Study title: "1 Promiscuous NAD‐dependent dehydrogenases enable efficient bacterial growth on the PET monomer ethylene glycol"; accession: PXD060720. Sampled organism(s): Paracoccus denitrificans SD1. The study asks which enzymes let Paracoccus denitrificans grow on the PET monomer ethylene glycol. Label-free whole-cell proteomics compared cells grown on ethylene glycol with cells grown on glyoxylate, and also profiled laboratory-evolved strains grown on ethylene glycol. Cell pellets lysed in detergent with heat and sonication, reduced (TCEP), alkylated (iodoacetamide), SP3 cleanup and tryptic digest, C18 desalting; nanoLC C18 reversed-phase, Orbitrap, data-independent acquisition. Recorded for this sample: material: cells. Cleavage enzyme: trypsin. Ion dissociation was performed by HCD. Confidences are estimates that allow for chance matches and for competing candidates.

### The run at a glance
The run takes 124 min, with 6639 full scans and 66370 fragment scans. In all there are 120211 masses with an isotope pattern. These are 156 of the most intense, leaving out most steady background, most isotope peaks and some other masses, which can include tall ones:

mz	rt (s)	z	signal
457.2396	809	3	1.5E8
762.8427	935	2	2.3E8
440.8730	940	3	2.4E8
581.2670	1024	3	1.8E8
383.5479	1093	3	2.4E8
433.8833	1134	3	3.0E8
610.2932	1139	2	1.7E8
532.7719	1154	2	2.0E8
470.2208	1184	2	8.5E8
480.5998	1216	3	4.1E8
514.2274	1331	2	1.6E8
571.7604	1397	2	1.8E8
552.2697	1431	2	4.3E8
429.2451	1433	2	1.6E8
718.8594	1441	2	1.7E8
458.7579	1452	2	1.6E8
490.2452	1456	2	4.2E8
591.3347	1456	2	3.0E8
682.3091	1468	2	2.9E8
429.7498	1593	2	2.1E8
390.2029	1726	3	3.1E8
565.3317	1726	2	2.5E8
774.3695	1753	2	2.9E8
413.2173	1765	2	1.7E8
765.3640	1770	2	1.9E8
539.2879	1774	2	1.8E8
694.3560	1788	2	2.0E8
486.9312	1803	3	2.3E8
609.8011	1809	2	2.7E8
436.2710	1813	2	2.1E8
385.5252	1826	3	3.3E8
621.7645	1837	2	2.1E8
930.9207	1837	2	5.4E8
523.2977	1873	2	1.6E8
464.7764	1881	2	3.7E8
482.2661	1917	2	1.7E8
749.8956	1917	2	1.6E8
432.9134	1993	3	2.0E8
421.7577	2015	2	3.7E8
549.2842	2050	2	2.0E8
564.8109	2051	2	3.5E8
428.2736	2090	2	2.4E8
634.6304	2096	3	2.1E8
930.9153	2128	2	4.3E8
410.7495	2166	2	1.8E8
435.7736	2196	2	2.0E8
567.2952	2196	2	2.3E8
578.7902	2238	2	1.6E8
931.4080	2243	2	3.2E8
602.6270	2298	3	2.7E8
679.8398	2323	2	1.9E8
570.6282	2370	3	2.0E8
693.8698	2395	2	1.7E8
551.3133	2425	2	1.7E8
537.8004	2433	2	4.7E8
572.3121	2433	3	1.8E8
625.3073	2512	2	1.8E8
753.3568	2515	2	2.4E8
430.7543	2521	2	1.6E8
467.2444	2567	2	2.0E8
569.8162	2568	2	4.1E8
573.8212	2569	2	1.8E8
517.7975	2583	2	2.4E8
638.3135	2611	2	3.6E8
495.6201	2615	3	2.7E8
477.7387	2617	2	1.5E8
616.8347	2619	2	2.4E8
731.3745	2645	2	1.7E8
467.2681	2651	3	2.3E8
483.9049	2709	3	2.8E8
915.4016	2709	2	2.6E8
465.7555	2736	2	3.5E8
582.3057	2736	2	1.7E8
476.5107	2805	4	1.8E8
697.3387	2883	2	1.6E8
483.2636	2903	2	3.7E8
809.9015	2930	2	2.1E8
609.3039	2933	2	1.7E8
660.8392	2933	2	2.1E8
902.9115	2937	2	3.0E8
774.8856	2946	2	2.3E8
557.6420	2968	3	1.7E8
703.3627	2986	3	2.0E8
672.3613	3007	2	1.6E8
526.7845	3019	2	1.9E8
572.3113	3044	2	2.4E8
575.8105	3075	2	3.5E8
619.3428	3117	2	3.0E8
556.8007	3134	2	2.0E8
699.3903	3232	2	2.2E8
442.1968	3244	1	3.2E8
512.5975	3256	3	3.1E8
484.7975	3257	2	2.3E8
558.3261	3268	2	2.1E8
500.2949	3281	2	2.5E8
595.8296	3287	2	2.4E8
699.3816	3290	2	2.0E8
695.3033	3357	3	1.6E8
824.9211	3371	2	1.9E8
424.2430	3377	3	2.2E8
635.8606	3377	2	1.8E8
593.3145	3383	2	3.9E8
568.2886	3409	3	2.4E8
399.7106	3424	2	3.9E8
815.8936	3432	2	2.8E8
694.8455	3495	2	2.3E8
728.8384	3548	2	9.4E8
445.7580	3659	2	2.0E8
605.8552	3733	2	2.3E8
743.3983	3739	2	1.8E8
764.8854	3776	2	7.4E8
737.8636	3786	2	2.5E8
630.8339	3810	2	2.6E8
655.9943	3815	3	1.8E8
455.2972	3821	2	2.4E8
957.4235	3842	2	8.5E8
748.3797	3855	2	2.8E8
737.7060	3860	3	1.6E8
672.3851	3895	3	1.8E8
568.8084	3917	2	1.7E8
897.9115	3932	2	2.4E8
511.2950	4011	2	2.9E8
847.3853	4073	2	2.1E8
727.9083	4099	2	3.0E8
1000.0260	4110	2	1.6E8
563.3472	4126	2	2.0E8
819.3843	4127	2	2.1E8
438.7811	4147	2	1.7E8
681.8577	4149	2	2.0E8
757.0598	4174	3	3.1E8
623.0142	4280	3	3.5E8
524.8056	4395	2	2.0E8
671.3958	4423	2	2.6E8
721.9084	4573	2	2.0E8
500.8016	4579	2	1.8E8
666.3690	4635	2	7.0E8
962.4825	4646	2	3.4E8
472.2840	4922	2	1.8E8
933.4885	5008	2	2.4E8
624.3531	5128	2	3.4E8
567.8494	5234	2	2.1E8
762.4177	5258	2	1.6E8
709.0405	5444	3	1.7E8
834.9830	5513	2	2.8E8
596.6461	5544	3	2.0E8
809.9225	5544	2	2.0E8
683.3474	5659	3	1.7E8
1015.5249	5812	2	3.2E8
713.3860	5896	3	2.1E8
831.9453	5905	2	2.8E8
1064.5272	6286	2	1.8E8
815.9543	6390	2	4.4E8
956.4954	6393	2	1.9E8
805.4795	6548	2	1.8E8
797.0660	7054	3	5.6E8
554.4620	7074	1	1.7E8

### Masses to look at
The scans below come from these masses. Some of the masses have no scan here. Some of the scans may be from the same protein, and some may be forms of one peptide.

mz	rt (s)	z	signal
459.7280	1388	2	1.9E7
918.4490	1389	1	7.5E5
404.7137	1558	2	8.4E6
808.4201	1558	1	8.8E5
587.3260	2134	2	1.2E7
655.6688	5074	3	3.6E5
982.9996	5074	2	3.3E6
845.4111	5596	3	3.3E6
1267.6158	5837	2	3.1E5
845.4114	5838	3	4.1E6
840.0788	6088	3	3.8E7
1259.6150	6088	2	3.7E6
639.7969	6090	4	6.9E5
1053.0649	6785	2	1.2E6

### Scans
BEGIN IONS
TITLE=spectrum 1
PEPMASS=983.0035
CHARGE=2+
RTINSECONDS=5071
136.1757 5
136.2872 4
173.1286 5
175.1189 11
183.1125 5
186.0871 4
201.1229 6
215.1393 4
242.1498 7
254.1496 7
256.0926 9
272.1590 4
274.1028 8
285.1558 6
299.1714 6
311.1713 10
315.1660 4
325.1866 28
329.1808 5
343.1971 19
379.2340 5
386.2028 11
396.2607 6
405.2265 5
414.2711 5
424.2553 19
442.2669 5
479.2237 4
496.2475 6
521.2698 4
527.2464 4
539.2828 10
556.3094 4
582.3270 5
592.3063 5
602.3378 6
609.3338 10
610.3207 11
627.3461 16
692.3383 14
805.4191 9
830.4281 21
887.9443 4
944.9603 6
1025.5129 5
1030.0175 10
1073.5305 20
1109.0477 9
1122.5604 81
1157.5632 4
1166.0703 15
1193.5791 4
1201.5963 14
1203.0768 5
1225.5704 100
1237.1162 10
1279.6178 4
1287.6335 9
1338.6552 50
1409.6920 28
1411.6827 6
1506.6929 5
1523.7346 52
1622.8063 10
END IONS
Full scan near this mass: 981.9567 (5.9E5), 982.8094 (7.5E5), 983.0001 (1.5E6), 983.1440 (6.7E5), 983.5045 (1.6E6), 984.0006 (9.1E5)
Best hit: AGITVNAICPGYIGTEMVR - good, 90%
Matched peaks: internal-TV-28 173.13; y1 175.12; internal-TV-18 183.11; internal-NA 186.09; internal-TV 201.12; internal-IT 215.14; b3 242.15; internal-GIT-18 254.15; internal-GIT 272.16; internal-VNA 285.16; internal-NAI 299.17; internal-TVN 315.17; b4-18 325.19; b4 343.20; internal-TVNA 386.20; y3 405.23; a5 414.27; b5-18 424.26; b5 442.27; b6-17 539.28; b6 556.31; b7-18 609.33; b7-17 610.32; b7 627.35; y6 692.34; y7 805.42; y9 1025.51; y10 1122.56; y11 1225.57; y12 1338.66; y13 1409.69; y14 1523.73; y15 1622.81

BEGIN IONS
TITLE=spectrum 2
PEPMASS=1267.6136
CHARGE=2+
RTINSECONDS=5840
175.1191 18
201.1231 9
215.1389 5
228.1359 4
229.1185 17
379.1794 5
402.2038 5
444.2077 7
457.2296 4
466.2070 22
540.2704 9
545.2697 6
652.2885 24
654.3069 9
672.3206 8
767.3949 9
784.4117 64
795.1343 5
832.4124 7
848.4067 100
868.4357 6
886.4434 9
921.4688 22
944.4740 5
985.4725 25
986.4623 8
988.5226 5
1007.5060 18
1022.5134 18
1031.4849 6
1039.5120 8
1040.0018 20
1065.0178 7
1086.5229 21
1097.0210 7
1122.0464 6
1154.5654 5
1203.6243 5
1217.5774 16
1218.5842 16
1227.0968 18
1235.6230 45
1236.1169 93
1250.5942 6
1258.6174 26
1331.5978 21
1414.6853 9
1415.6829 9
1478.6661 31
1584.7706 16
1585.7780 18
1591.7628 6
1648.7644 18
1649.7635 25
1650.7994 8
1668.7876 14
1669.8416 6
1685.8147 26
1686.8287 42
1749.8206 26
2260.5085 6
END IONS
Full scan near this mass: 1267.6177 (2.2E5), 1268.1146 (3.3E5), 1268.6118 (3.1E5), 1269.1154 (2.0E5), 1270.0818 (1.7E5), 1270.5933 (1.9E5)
Best hit: EVIDTNLTGLFNMTHPVWSGM(+15.99)R - firm, 99%
Matched peaks: y1 175.12; a2 201.12; internal-LT 215.14; internal-NL 228.14; b2 229.12; y3 379.18; internal-IDTN 444.21; b4 457.23; y4 466.21; b5-18 540.27; y5 652.29; b6-18 654.31; b6 672.32; b7-18 767.39; y7-64 784.41; y7 848.41; b8-18 868.44; b8 886.44; y8-64 921.47; y8 985.47; y18-64^2 1007.51; y9-64 1022.51; y18^2 1039.51; y19-64^2 1065.02; y9 1086.52; y19^2 1097.02; b11 1203.62; y10 1217.58; y10 13C 1218.58; precursor-18^2 1258.62; y11 1331.60; y12 1478.67; y14-64 1584.77; y14-64 13C 1585.78; y13 1591.76; y14 1648.76; y14 13C 1649.76; b15-18 1668.79; y15-64 1685.81; b15 1686.83; y15 1749.82

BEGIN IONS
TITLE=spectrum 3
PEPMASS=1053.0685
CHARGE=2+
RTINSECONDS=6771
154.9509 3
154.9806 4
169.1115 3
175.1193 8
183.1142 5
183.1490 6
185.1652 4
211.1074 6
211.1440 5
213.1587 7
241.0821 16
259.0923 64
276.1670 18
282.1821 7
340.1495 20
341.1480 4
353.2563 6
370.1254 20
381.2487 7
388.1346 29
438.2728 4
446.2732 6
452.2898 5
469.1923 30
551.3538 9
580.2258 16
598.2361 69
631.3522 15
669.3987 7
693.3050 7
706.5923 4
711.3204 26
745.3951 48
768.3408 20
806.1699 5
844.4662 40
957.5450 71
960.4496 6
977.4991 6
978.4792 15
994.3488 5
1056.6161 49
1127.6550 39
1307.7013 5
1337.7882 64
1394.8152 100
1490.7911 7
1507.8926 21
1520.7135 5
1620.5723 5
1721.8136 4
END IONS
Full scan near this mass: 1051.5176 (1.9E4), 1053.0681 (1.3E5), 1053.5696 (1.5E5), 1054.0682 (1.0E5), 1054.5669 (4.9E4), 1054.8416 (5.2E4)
Best hit: (-17.03)-QVEEELGPIAVLVNNAGITR - firm, 99%
Matched peaks: y1 175.12; a2 183.11; internal-PI-28 183.15; internal-VL-28 185.17; b2 211.11; internal-PI 211.14; internal-VL 213.16; internal-EE-18 241.08; internal-EE 259.09; y2 276.17; internal-PIA 282.18; b3 340.15; internal-EEE-18 370.13; internal-LGPI 381.25; internal-EEE 388.13; y4 446.27; b4 469.19; b5-18 580.23; b5 598.24; y6 631.35; y13^2 669.40; b6-18 693.31; b6 711.32; y7 745.40; b7 768.34; y8 844.47; y9 957.55; b9 978.48; y10 1056.62; y11 1127.66; y13 1337.79; y14 1394.82; y15 1507.89

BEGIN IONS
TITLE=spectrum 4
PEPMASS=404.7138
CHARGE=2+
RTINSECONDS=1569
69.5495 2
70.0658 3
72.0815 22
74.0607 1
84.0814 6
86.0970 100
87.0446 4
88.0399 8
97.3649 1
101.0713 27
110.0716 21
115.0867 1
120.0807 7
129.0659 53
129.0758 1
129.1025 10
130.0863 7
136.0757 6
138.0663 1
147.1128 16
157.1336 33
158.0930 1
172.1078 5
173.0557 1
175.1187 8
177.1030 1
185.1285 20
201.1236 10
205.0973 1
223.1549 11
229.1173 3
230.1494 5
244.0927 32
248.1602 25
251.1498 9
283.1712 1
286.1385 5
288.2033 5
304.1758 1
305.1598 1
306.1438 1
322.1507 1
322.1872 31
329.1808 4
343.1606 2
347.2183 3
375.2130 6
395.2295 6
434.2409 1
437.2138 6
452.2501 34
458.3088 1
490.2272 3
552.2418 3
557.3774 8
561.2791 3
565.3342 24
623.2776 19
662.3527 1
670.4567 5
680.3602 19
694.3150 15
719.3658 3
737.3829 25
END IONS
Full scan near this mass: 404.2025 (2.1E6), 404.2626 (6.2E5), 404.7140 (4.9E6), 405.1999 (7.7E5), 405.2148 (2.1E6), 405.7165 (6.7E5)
Best hit: AGDLGFTK - firm, 99%
Matched peaks: Imm-T 74.06; Imm-K-17 84.08; Imm-L/I 86.10; Imm-D 88.04; a2 101.07; Imm-F 120.08; b2 129.07; y1-18 129.10; y1-17 130.09; y1 147.11; internal-GD 173.06; internal-GF-28 177.10; internal-DL-28 201.12; internal-GF 205.10; internal-DL 229.12; y2-18 230.15; b3 244.09; y2 248.16; y5^2 283.17; internal-GDL 286.14; internal-GFT 306.14; internal-GDLG 343.16; y3 395.23; y4-18 434.24; y4 452.25; y5 565.33; y6-18 662.35; y6 680.36; y7-18 719.37; y7 737.38

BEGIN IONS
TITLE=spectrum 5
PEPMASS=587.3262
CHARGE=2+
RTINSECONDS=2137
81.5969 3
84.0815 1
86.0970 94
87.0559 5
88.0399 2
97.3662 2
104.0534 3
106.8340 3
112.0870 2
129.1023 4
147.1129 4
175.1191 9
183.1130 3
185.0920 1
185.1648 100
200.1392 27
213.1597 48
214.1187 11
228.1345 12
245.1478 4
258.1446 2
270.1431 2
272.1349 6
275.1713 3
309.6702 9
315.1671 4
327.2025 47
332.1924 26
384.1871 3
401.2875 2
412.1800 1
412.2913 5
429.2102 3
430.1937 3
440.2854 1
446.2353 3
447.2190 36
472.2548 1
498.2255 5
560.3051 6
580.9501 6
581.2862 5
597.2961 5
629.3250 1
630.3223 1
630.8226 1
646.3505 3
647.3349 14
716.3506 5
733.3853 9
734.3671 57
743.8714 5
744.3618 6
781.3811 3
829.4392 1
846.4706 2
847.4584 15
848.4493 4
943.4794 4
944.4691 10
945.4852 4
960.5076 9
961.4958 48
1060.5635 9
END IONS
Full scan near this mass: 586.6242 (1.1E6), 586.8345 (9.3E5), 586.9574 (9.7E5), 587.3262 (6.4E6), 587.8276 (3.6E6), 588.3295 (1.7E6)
Best hit: IVNISSIN(+0.98)GQK - firm, 99%
Matched peaks: Imm-K-17 84.08; Imm-L/I 86.10; Imm-N 87.06; y1-18 129.10; y1 147.11; a2 185.16; internal-NI-28 200.14; b2 213.16; internal-VN 214.12; internal-NI 228.13; y2-17 258.14; y2 275.17; y3-17 315.17; b3 327.20; y3 332.19; a4 412.29; y4-18 429.21; y4-17 430.19; b4 440.29; y4 447.22; y5 560.31; y6-18 629.33; y6 647.33; y7-18 716.35; y7 734.37; y8-18 829.44; y8 847.46; y9-18 943.48; y9-17 944.47; y9 961.50; y10 1060.56

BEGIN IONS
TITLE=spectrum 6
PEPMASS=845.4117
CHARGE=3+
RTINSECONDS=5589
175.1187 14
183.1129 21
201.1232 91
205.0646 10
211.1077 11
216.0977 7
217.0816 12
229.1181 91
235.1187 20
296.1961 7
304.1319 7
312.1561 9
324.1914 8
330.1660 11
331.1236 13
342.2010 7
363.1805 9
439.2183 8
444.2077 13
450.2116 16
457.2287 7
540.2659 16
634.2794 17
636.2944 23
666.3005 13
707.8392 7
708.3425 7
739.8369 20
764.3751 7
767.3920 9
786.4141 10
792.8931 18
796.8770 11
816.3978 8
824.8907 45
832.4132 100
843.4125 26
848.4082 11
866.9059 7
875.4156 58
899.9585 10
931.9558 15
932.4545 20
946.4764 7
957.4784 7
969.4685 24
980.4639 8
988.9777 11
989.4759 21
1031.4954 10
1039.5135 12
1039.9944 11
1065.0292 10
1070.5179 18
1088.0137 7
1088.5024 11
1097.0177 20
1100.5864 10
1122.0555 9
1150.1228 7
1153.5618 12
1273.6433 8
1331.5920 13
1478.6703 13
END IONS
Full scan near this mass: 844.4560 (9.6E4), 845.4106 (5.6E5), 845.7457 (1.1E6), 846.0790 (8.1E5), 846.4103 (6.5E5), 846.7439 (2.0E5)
Same neutral mass as scan 2, in a different charge state, but 4 min earlier. A modification may sit on another residue here, which would move the fragments between the two sites. Shared peaks include scan 2's b2, b4, y1, y11, y12, y18^2 and y19^2.
Best hit: EVIDTNLTGLFNM(+15.99)THPVWSGMR - firm, 99%
Matched peaks: y1 175.12; a2 201.12; b2-18 211.11; internal-TN 216.10; internal-DT 217.08; b2 229.12; internal-HP 235.12; internal-IDT-18 312.16; b3-18 324.19; internal-IDT 330.17; internal-DTN 331.12; b3 342.20; y3 363.18; b4-18 439.22; internal-IDTN 444.21; y4 450.21; b4 457.23; b5-18 540.27; y5 636.29; y11^2 666.30; y12-64^2 707.84; y12-64^2 13C 708.34; y12^2 739.84; b7-18 767.39; y14-64^2 792.89; y14^2 824.89; y7 832.41; y15-64^2 843.41; y15-17^2 866.91; y15^2 875.42; y16-64^2 899.96; y16^2 931.96; y16^2 13C 932.45; y8 969.47; y17-17^2 980.46; y17^2 988.98; y17^2 13C 989.48; y18^2 1039.51; y9 1070.52; y19-18^2 1088.01; y19-17^2 1088.50; y19^2 1097.02; y20^2 1153.56; y11 1331.59; y12 1478.67

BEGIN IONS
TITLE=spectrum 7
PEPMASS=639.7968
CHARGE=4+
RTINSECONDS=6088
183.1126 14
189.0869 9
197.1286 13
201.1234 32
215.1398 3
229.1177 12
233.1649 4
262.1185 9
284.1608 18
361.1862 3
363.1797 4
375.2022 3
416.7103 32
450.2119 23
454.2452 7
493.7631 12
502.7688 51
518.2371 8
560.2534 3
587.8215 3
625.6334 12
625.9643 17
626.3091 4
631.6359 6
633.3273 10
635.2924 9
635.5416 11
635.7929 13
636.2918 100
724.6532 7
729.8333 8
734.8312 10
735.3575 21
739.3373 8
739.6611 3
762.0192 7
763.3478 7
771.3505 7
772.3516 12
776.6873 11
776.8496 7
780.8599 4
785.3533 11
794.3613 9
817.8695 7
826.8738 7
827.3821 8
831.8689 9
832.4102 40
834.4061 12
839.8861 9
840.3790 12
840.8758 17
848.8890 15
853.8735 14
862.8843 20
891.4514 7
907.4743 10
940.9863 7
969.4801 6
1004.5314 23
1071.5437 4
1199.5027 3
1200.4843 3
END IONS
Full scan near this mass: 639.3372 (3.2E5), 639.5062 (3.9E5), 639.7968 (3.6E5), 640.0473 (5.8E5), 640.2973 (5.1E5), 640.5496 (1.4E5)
Best hit: EVIDTNLTGLFNMTHPVWSGMR with a calcium ion in place of two protons (+37.947 Da) (unlocalised) - tentative, 40%
Matched peaks: internal-PV 197.13; a2 201.12; internal-LT 215.14; b2 229.12; internal-FN 262.12; y3 363.18; internal-LFN 375.20; y7^2 416.71; y4 450.21; precursor-18^4 635.29; precursor-17^4 635.54; precursor-17^4 13C 635.79; y5 636.29; y6 735.36; y20^3 776.69; y7 832.41; b15-18^2 853.87; b15^2 862.88; y8 969.48

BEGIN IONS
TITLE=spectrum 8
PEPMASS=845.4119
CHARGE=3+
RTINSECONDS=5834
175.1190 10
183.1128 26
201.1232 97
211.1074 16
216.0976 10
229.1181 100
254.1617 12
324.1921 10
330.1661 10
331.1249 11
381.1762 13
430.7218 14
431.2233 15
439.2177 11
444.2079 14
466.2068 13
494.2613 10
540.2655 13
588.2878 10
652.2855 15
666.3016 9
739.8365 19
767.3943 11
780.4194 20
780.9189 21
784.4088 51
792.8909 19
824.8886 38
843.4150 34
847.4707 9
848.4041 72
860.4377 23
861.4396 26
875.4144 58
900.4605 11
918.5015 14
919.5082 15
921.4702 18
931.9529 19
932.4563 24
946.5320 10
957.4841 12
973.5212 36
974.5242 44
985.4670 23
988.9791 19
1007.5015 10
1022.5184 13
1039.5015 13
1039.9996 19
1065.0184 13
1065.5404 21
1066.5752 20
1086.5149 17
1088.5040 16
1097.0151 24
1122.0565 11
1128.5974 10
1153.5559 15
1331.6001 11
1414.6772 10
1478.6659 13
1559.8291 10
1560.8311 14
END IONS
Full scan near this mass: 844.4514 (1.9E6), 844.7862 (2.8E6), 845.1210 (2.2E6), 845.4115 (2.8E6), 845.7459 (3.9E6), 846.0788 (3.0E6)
Same precursor as scan 6, but 4 min later. A modification may sit on another residue here, which would move the fragments between the two sites. The peaks in common include that scan's y12^2, y14^2, y15^2, y16^2, y17^2, y18^2, y19^2 and y20^2.
Best hit: EVIDTNLTGLFNMTHPVWSGM(+15.99)R - firm, 99%
Matched peaks: y1 175.12; a2 201.12; b2-18 211.11; internal-TN 216.10; b2 229.12; b3-18 324.19; internal-IDT 330.17; internal-DTN 331.12; b4-18 439.22; internal-IDTN 444.21; y4 466.21; b5-18 540.27; y5-64 588.29; y5 652.29; y11^2 666.30; y12^2 739.84; b7-18 767.39; y7-64 784.41; y14-64^2 792.89; y14^2 824.89; y15-64^2 843.42; y7 848.40; y15^2 875.41; y8-64 921.47; y16^2 931.95; y16^2 13C 932.46; y8 985.47; y17^2 988.98; y18-64^2 1007.50; y9-64 1022.52; y18^2 1039.50; y18^2 13C 1040.00; y19-64^2 1065.02; y9 1086.51; y19-17^2 1088.50; y19^2 1097.02; y20^2 1153.56; y11 1331.60; y12 1478.67
Likely interfering peptide: RPHSPGVELPGPELFATATGAWIK (3+), giving b2 254.16; y8 847.47; b8 860.44; y9 918.50; b9 973.52

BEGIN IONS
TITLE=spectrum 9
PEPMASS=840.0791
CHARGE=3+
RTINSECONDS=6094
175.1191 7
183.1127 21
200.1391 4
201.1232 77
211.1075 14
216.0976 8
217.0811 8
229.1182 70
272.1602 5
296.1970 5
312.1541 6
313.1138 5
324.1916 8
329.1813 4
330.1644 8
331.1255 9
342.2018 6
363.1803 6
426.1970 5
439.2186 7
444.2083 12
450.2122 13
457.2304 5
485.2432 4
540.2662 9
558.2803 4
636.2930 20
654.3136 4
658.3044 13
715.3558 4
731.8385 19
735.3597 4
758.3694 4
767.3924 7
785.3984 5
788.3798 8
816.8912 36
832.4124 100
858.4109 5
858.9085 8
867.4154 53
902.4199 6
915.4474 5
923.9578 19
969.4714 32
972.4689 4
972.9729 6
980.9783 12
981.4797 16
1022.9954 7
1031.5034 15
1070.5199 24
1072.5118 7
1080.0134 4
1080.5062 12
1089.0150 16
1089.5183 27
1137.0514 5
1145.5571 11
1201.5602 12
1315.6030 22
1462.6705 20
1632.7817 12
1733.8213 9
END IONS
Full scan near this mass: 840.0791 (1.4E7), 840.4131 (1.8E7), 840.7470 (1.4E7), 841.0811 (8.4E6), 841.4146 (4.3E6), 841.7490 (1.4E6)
Against scan 2, the neutral mass is about 16.00 Da lighter. Shared peaks include that scan's b2, b4 and y1. Moved by the same mass: that scan's y3 to 363.18, y4 to 450.21, y5 to 636.29, y7 to 832.41, y8 to 969.47.
Best hit: EVIDTNLTGLFNMTHPVWSGMR - firm, 99%
Matched peaks: y1 175.12; a2 201.12; b2-18 211.11; internal-TN 216.10; internal-DT 217.08; b2 229.12; internal-LTG 272.16; internal-IDT-18 312.15; internal-DTN-18 313.11; b3-18 324.19; internal-TNL 329.18; internal-IDT 330.16; internal-DTN 331.13; b3 342.20; y3 363.18; b4-18 439.22; internal-IDTN 444.21; y4 450.21; b4 457.23; y8^2 485.24; b5-18 540.27; b5 558.28; y5 636.29; b6-18 654.31; y11^2 658.30; y12^2 731.84; y6 735.36; b7-18 767.39; b7 785.40; y13^2 788.38; y14^2 816.89; y7 832.41; y15-18^2 858.41; y15-17^2 858.91; y15^2 867.42; y16-17^2 915.45; y16^2 923.96; y8 969.47; y17-17^2 972.47; y17-17^2 13C 972.97; y17^2 980.98; y17^2 13C 981.48; y18-17^2 1023.00; y18^2 1031.50; y9 1070.52; y19-18^2 1080.01; y19-17^2 1080.51; y19^2 1089.02; y19^2 13C 1089.52; y20-17^2 1137.05; y20^2 1145.56; y10 1201.56; y11 1315.60; y12 1462.67; y14 1632.78; y15 1733.82

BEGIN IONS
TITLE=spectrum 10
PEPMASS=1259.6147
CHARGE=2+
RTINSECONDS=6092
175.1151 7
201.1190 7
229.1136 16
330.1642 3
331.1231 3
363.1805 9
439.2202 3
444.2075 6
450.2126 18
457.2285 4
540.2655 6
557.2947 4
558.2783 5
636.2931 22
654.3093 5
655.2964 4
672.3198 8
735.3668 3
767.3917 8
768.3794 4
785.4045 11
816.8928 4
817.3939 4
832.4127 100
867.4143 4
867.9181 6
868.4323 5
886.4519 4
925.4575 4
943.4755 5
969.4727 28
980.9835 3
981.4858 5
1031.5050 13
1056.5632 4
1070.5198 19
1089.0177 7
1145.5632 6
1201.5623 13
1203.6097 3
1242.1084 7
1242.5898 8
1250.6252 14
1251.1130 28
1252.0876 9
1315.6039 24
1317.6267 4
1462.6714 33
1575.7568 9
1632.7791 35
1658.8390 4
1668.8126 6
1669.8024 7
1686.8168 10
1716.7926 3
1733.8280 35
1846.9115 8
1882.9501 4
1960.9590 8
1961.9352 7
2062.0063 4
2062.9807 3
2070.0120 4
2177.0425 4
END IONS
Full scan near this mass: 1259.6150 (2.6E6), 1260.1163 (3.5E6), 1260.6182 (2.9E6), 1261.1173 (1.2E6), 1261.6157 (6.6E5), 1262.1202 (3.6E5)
Same neutral mass as scan 9, in a different charge state and at about the same time. Shared peaks include that scan's y14, y14^2, y15, y15^2, y17^2, y18^2, y19^2 and y20^2.
Best hit: EVIDTNLTGLFNMTHPVWSGMR - firm, 99%
Matched peaks: internal-IDT 330.16; internal-DTN 331.12; y3 363.18; b4-18 439.22; internal-IDTN 444.21; y4 450.21; b4 457.23; b5-18 540.27; b5 558.28; y5 636.29; b6-18 654.31; b6-17 655.30; b6 672.32; y6 735.37; b7-18 767.39; b7-17 768.38; b7 785.40; y14^2 816.89; y14^2 13C 817.39; y7 832.41; y15^2 867.41; y15^2 13C 867.92; b8 886.45; b9-18 925.46; b9 943.48; y8 969.47; y17^2 980.98; y17^2 13C 981.49; y18^2 1031.51; b10 1056.56; y9 1070.52; y19^2 1089.02; y20^2 1145.56; y10 1201.56; precursor-17^2 1251.11; y11 1315.60; y12 1462.67; y13 1575.76; y14 1632.78; b15-18 1668.81; b15-17 1669.80; b15 1686.82; y15-17 1716.79; y15 1733.83; y16 1846.91; b17 1882.95; y17 1960.96; y18 2062.01; y19 2177.04

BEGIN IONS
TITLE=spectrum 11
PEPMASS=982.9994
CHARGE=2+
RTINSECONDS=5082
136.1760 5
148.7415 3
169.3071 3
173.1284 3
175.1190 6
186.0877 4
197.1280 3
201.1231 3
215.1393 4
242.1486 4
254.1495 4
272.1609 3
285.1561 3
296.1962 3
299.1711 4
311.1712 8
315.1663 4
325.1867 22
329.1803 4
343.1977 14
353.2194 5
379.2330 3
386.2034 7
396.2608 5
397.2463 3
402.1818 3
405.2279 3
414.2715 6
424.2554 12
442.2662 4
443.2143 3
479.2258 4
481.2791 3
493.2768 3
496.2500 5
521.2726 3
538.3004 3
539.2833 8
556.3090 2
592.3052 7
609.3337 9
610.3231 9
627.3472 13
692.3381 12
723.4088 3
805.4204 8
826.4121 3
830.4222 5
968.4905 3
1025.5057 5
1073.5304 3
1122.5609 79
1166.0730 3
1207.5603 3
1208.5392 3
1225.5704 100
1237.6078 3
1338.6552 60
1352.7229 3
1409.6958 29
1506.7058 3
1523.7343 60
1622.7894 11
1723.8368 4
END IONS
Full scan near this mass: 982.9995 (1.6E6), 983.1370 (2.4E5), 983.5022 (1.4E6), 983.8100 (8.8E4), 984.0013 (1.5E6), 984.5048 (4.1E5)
Same precursor as scan 1 and at about the same time. Shared peaks include scan 1's y7, y9, y10, y11, y12, y13, y14 and y15.
Best hit: AGITVNAICPGYIGTEMVR - good, 90%
Matched peaks: internal-TV-28 173.13; y1 175.12; internal-NA 186.09; internal-IT-18 197.13; internal-TV 201.12; internal-IT 215.14; b3 242.15; internal-GIT-18 254.15; internal-GIT 272.16; internal-VNA 285.16; internal-NAI 299.17; internal-TVN 315.17; b4-18 325.19; b4 343.20; internal-TVNA 386.20; internal-NAIC 402.18; y3 405.23; a5 414.27; b5-18 424.26; b5 442.27; b6-18 538.30; b6-17 539.28; b6 556.31; b7-18 609.33; b7-17 610.32; b7 627.35; y6 692.34; b8-17 723.41; y7 805.42; b9-17 826.41; y8 968.49; y9 1025.51; y10 1122.56; y11-18 1207.56; y11-17 1208.54; y11 1225.57; y12 1338.66; y13 1409.70; y14-17 1506.71; y14 1523.73; y15 1622.79; y16 1723.84

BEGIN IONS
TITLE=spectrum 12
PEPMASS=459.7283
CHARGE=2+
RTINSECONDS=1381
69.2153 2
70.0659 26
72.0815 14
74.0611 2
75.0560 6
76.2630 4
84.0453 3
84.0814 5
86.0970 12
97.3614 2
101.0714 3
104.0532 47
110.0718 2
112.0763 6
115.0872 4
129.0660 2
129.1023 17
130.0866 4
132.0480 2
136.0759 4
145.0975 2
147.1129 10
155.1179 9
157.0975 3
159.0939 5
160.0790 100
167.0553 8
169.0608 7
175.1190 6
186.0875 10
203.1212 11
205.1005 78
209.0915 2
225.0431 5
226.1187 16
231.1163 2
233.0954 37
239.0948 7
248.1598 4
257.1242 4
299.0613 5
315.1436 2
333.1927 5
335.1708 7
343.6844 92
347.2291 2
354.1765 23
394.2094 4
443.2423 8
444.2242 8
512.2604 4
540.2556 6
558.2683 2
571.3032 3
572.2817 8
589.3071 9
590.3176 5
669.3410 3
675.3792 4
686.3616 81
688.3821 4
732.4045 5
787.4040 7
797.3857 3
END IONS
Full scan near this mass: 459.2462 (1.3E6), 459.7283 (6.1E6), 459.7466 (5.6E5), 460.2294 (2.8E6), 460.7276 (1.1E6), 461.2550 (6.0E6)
Best hit: MTPQQWK - firm, 99%
Matched peaks: Imm-P 70.07; Imm-T 74.06; Imm-Q-17 84.05; Imm-K-17 84.08; Imm-Q 101.07; Imm-M 104.05; y1-18 129.10; y1-17 130.09; y1 147.11; Imm-W 159.09; a2 205.10; internal-PQ 226.12; b2 233.10; internal-QQ 257.12; internal-QW 315.14; y2 333.19; y5-17^2 335.17; y5^2 343.68; internal-PQQ 354.18; y6^2 394.21; y3-18 443.24; y3-17 444.22; internal-PQQW 540.26; y4-17 572.28; y4 589.31; y5-17 669.34; y5 686.36; y6 787.40

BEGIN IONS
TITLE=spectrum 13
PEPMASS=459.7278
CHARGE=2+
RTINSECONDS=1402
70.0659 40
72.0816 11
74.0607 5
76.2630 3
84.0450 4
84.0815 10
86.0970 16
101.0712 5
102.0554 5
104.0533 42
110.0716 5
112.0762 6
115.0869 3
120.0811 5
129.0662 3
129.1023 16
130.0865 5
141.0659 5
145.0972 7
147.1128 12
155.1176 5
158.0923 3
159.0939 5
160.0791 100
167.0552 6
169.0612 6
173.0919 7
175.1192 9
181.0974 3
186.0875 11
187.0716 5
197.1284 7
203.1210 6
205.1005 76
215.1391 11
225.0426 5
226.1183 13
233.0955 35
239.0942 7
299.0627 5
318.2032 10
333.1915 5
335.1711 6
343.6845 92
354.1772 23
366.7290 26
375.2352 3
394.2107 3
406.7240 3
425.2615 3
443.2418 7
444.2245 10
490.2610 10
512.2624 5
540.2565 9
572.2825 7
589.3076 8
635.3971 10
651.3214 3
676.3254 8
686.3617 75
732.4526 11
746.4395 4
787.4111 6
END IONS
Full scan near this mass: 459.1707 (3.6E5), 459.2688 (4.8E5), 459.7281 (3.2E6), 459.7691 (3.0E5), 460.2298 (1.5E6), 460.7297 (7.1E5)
Same precursor as scan 12 and at about the same time. The peaks in common include that scan's b2, y1, y2, y4, y5, y5^2, y6 and y6^2.
Best hit: MTPQQWK - firm, 98%
Matched peaks: Imm-P 70.07; Imm-T 74.06; Imm-Q-17 84.05; Imm-K-17 84.08; Imm-Q 101.07; Imm-M 104.05; y1-18 129.10; y1-17 130.09; y1 147.11; Imm-W 159.09; a2 205.10; internal-PQ 226.12; b2 233.10; y2 333.19; y5-17^2 335.17; y5^2 343.68; internal-PQQ 354.18; y6^2 394.21; y3-18 443.24; y3-17 444.22; internal-PQQW 540.26; y4-17 572.28; y4 589.31; y5 686.36; y6 787.41

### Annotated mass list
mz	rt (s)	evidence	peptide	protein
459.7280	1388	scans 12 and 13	MTPQQWK	phaB
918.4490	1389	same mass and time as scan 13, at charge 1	MTPQQWK	phaB
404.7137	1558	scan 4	AGDLGFTK	phaB
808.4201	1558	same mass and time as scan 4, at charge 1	AGDLGFTK	phaB
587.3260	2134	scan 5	IVNISSIN(+0.98)GQK	phaB
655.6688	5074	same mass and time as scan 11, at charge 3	AGITVNAICPGYIGTEMVR	phaB
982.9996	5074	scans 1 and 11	AGITVNAICPGYIGTEMVR	phaB
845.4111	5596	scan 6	EVIDTNLTGLFNM(+15.99)THPVWSGMR	phaB
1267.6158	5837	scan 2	EVIDTNLTGLFNMTHPVWSGM(+15.99)R	phaB
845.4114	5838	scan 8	EVIDTNLTGLFNMTHPVWSGM(+15.99)R	phaB
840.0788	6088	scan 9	EVIDTNLTGLFNMTHPVWSGMR	phaB
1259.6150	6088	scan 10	EVIDTNLTGLFNMTHPVWSGMR	phaB
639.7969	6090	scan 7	EVIDTNLTGLFNMTHPVWSGMR with a calcium ion in place of two protons (+37.947 Da); the site is not settled (only a guess)	phaB, if the peptide is right
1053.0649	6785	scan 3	(-17.03)-QVEEELGPIAVLVNNAGITR	phaB

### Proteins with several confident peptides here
- Scans 1, 2, 3, 4, 5, 6, 8, 9, 10, 11, 12 and 13: 6 peptides of Acetoacetyl-CoA reductase (phaB, P50204). These scans cover residues 68-87, 94-122, 129-139, 152-159 and 168-186 of its 242 residues. Scan 7 may belong here too.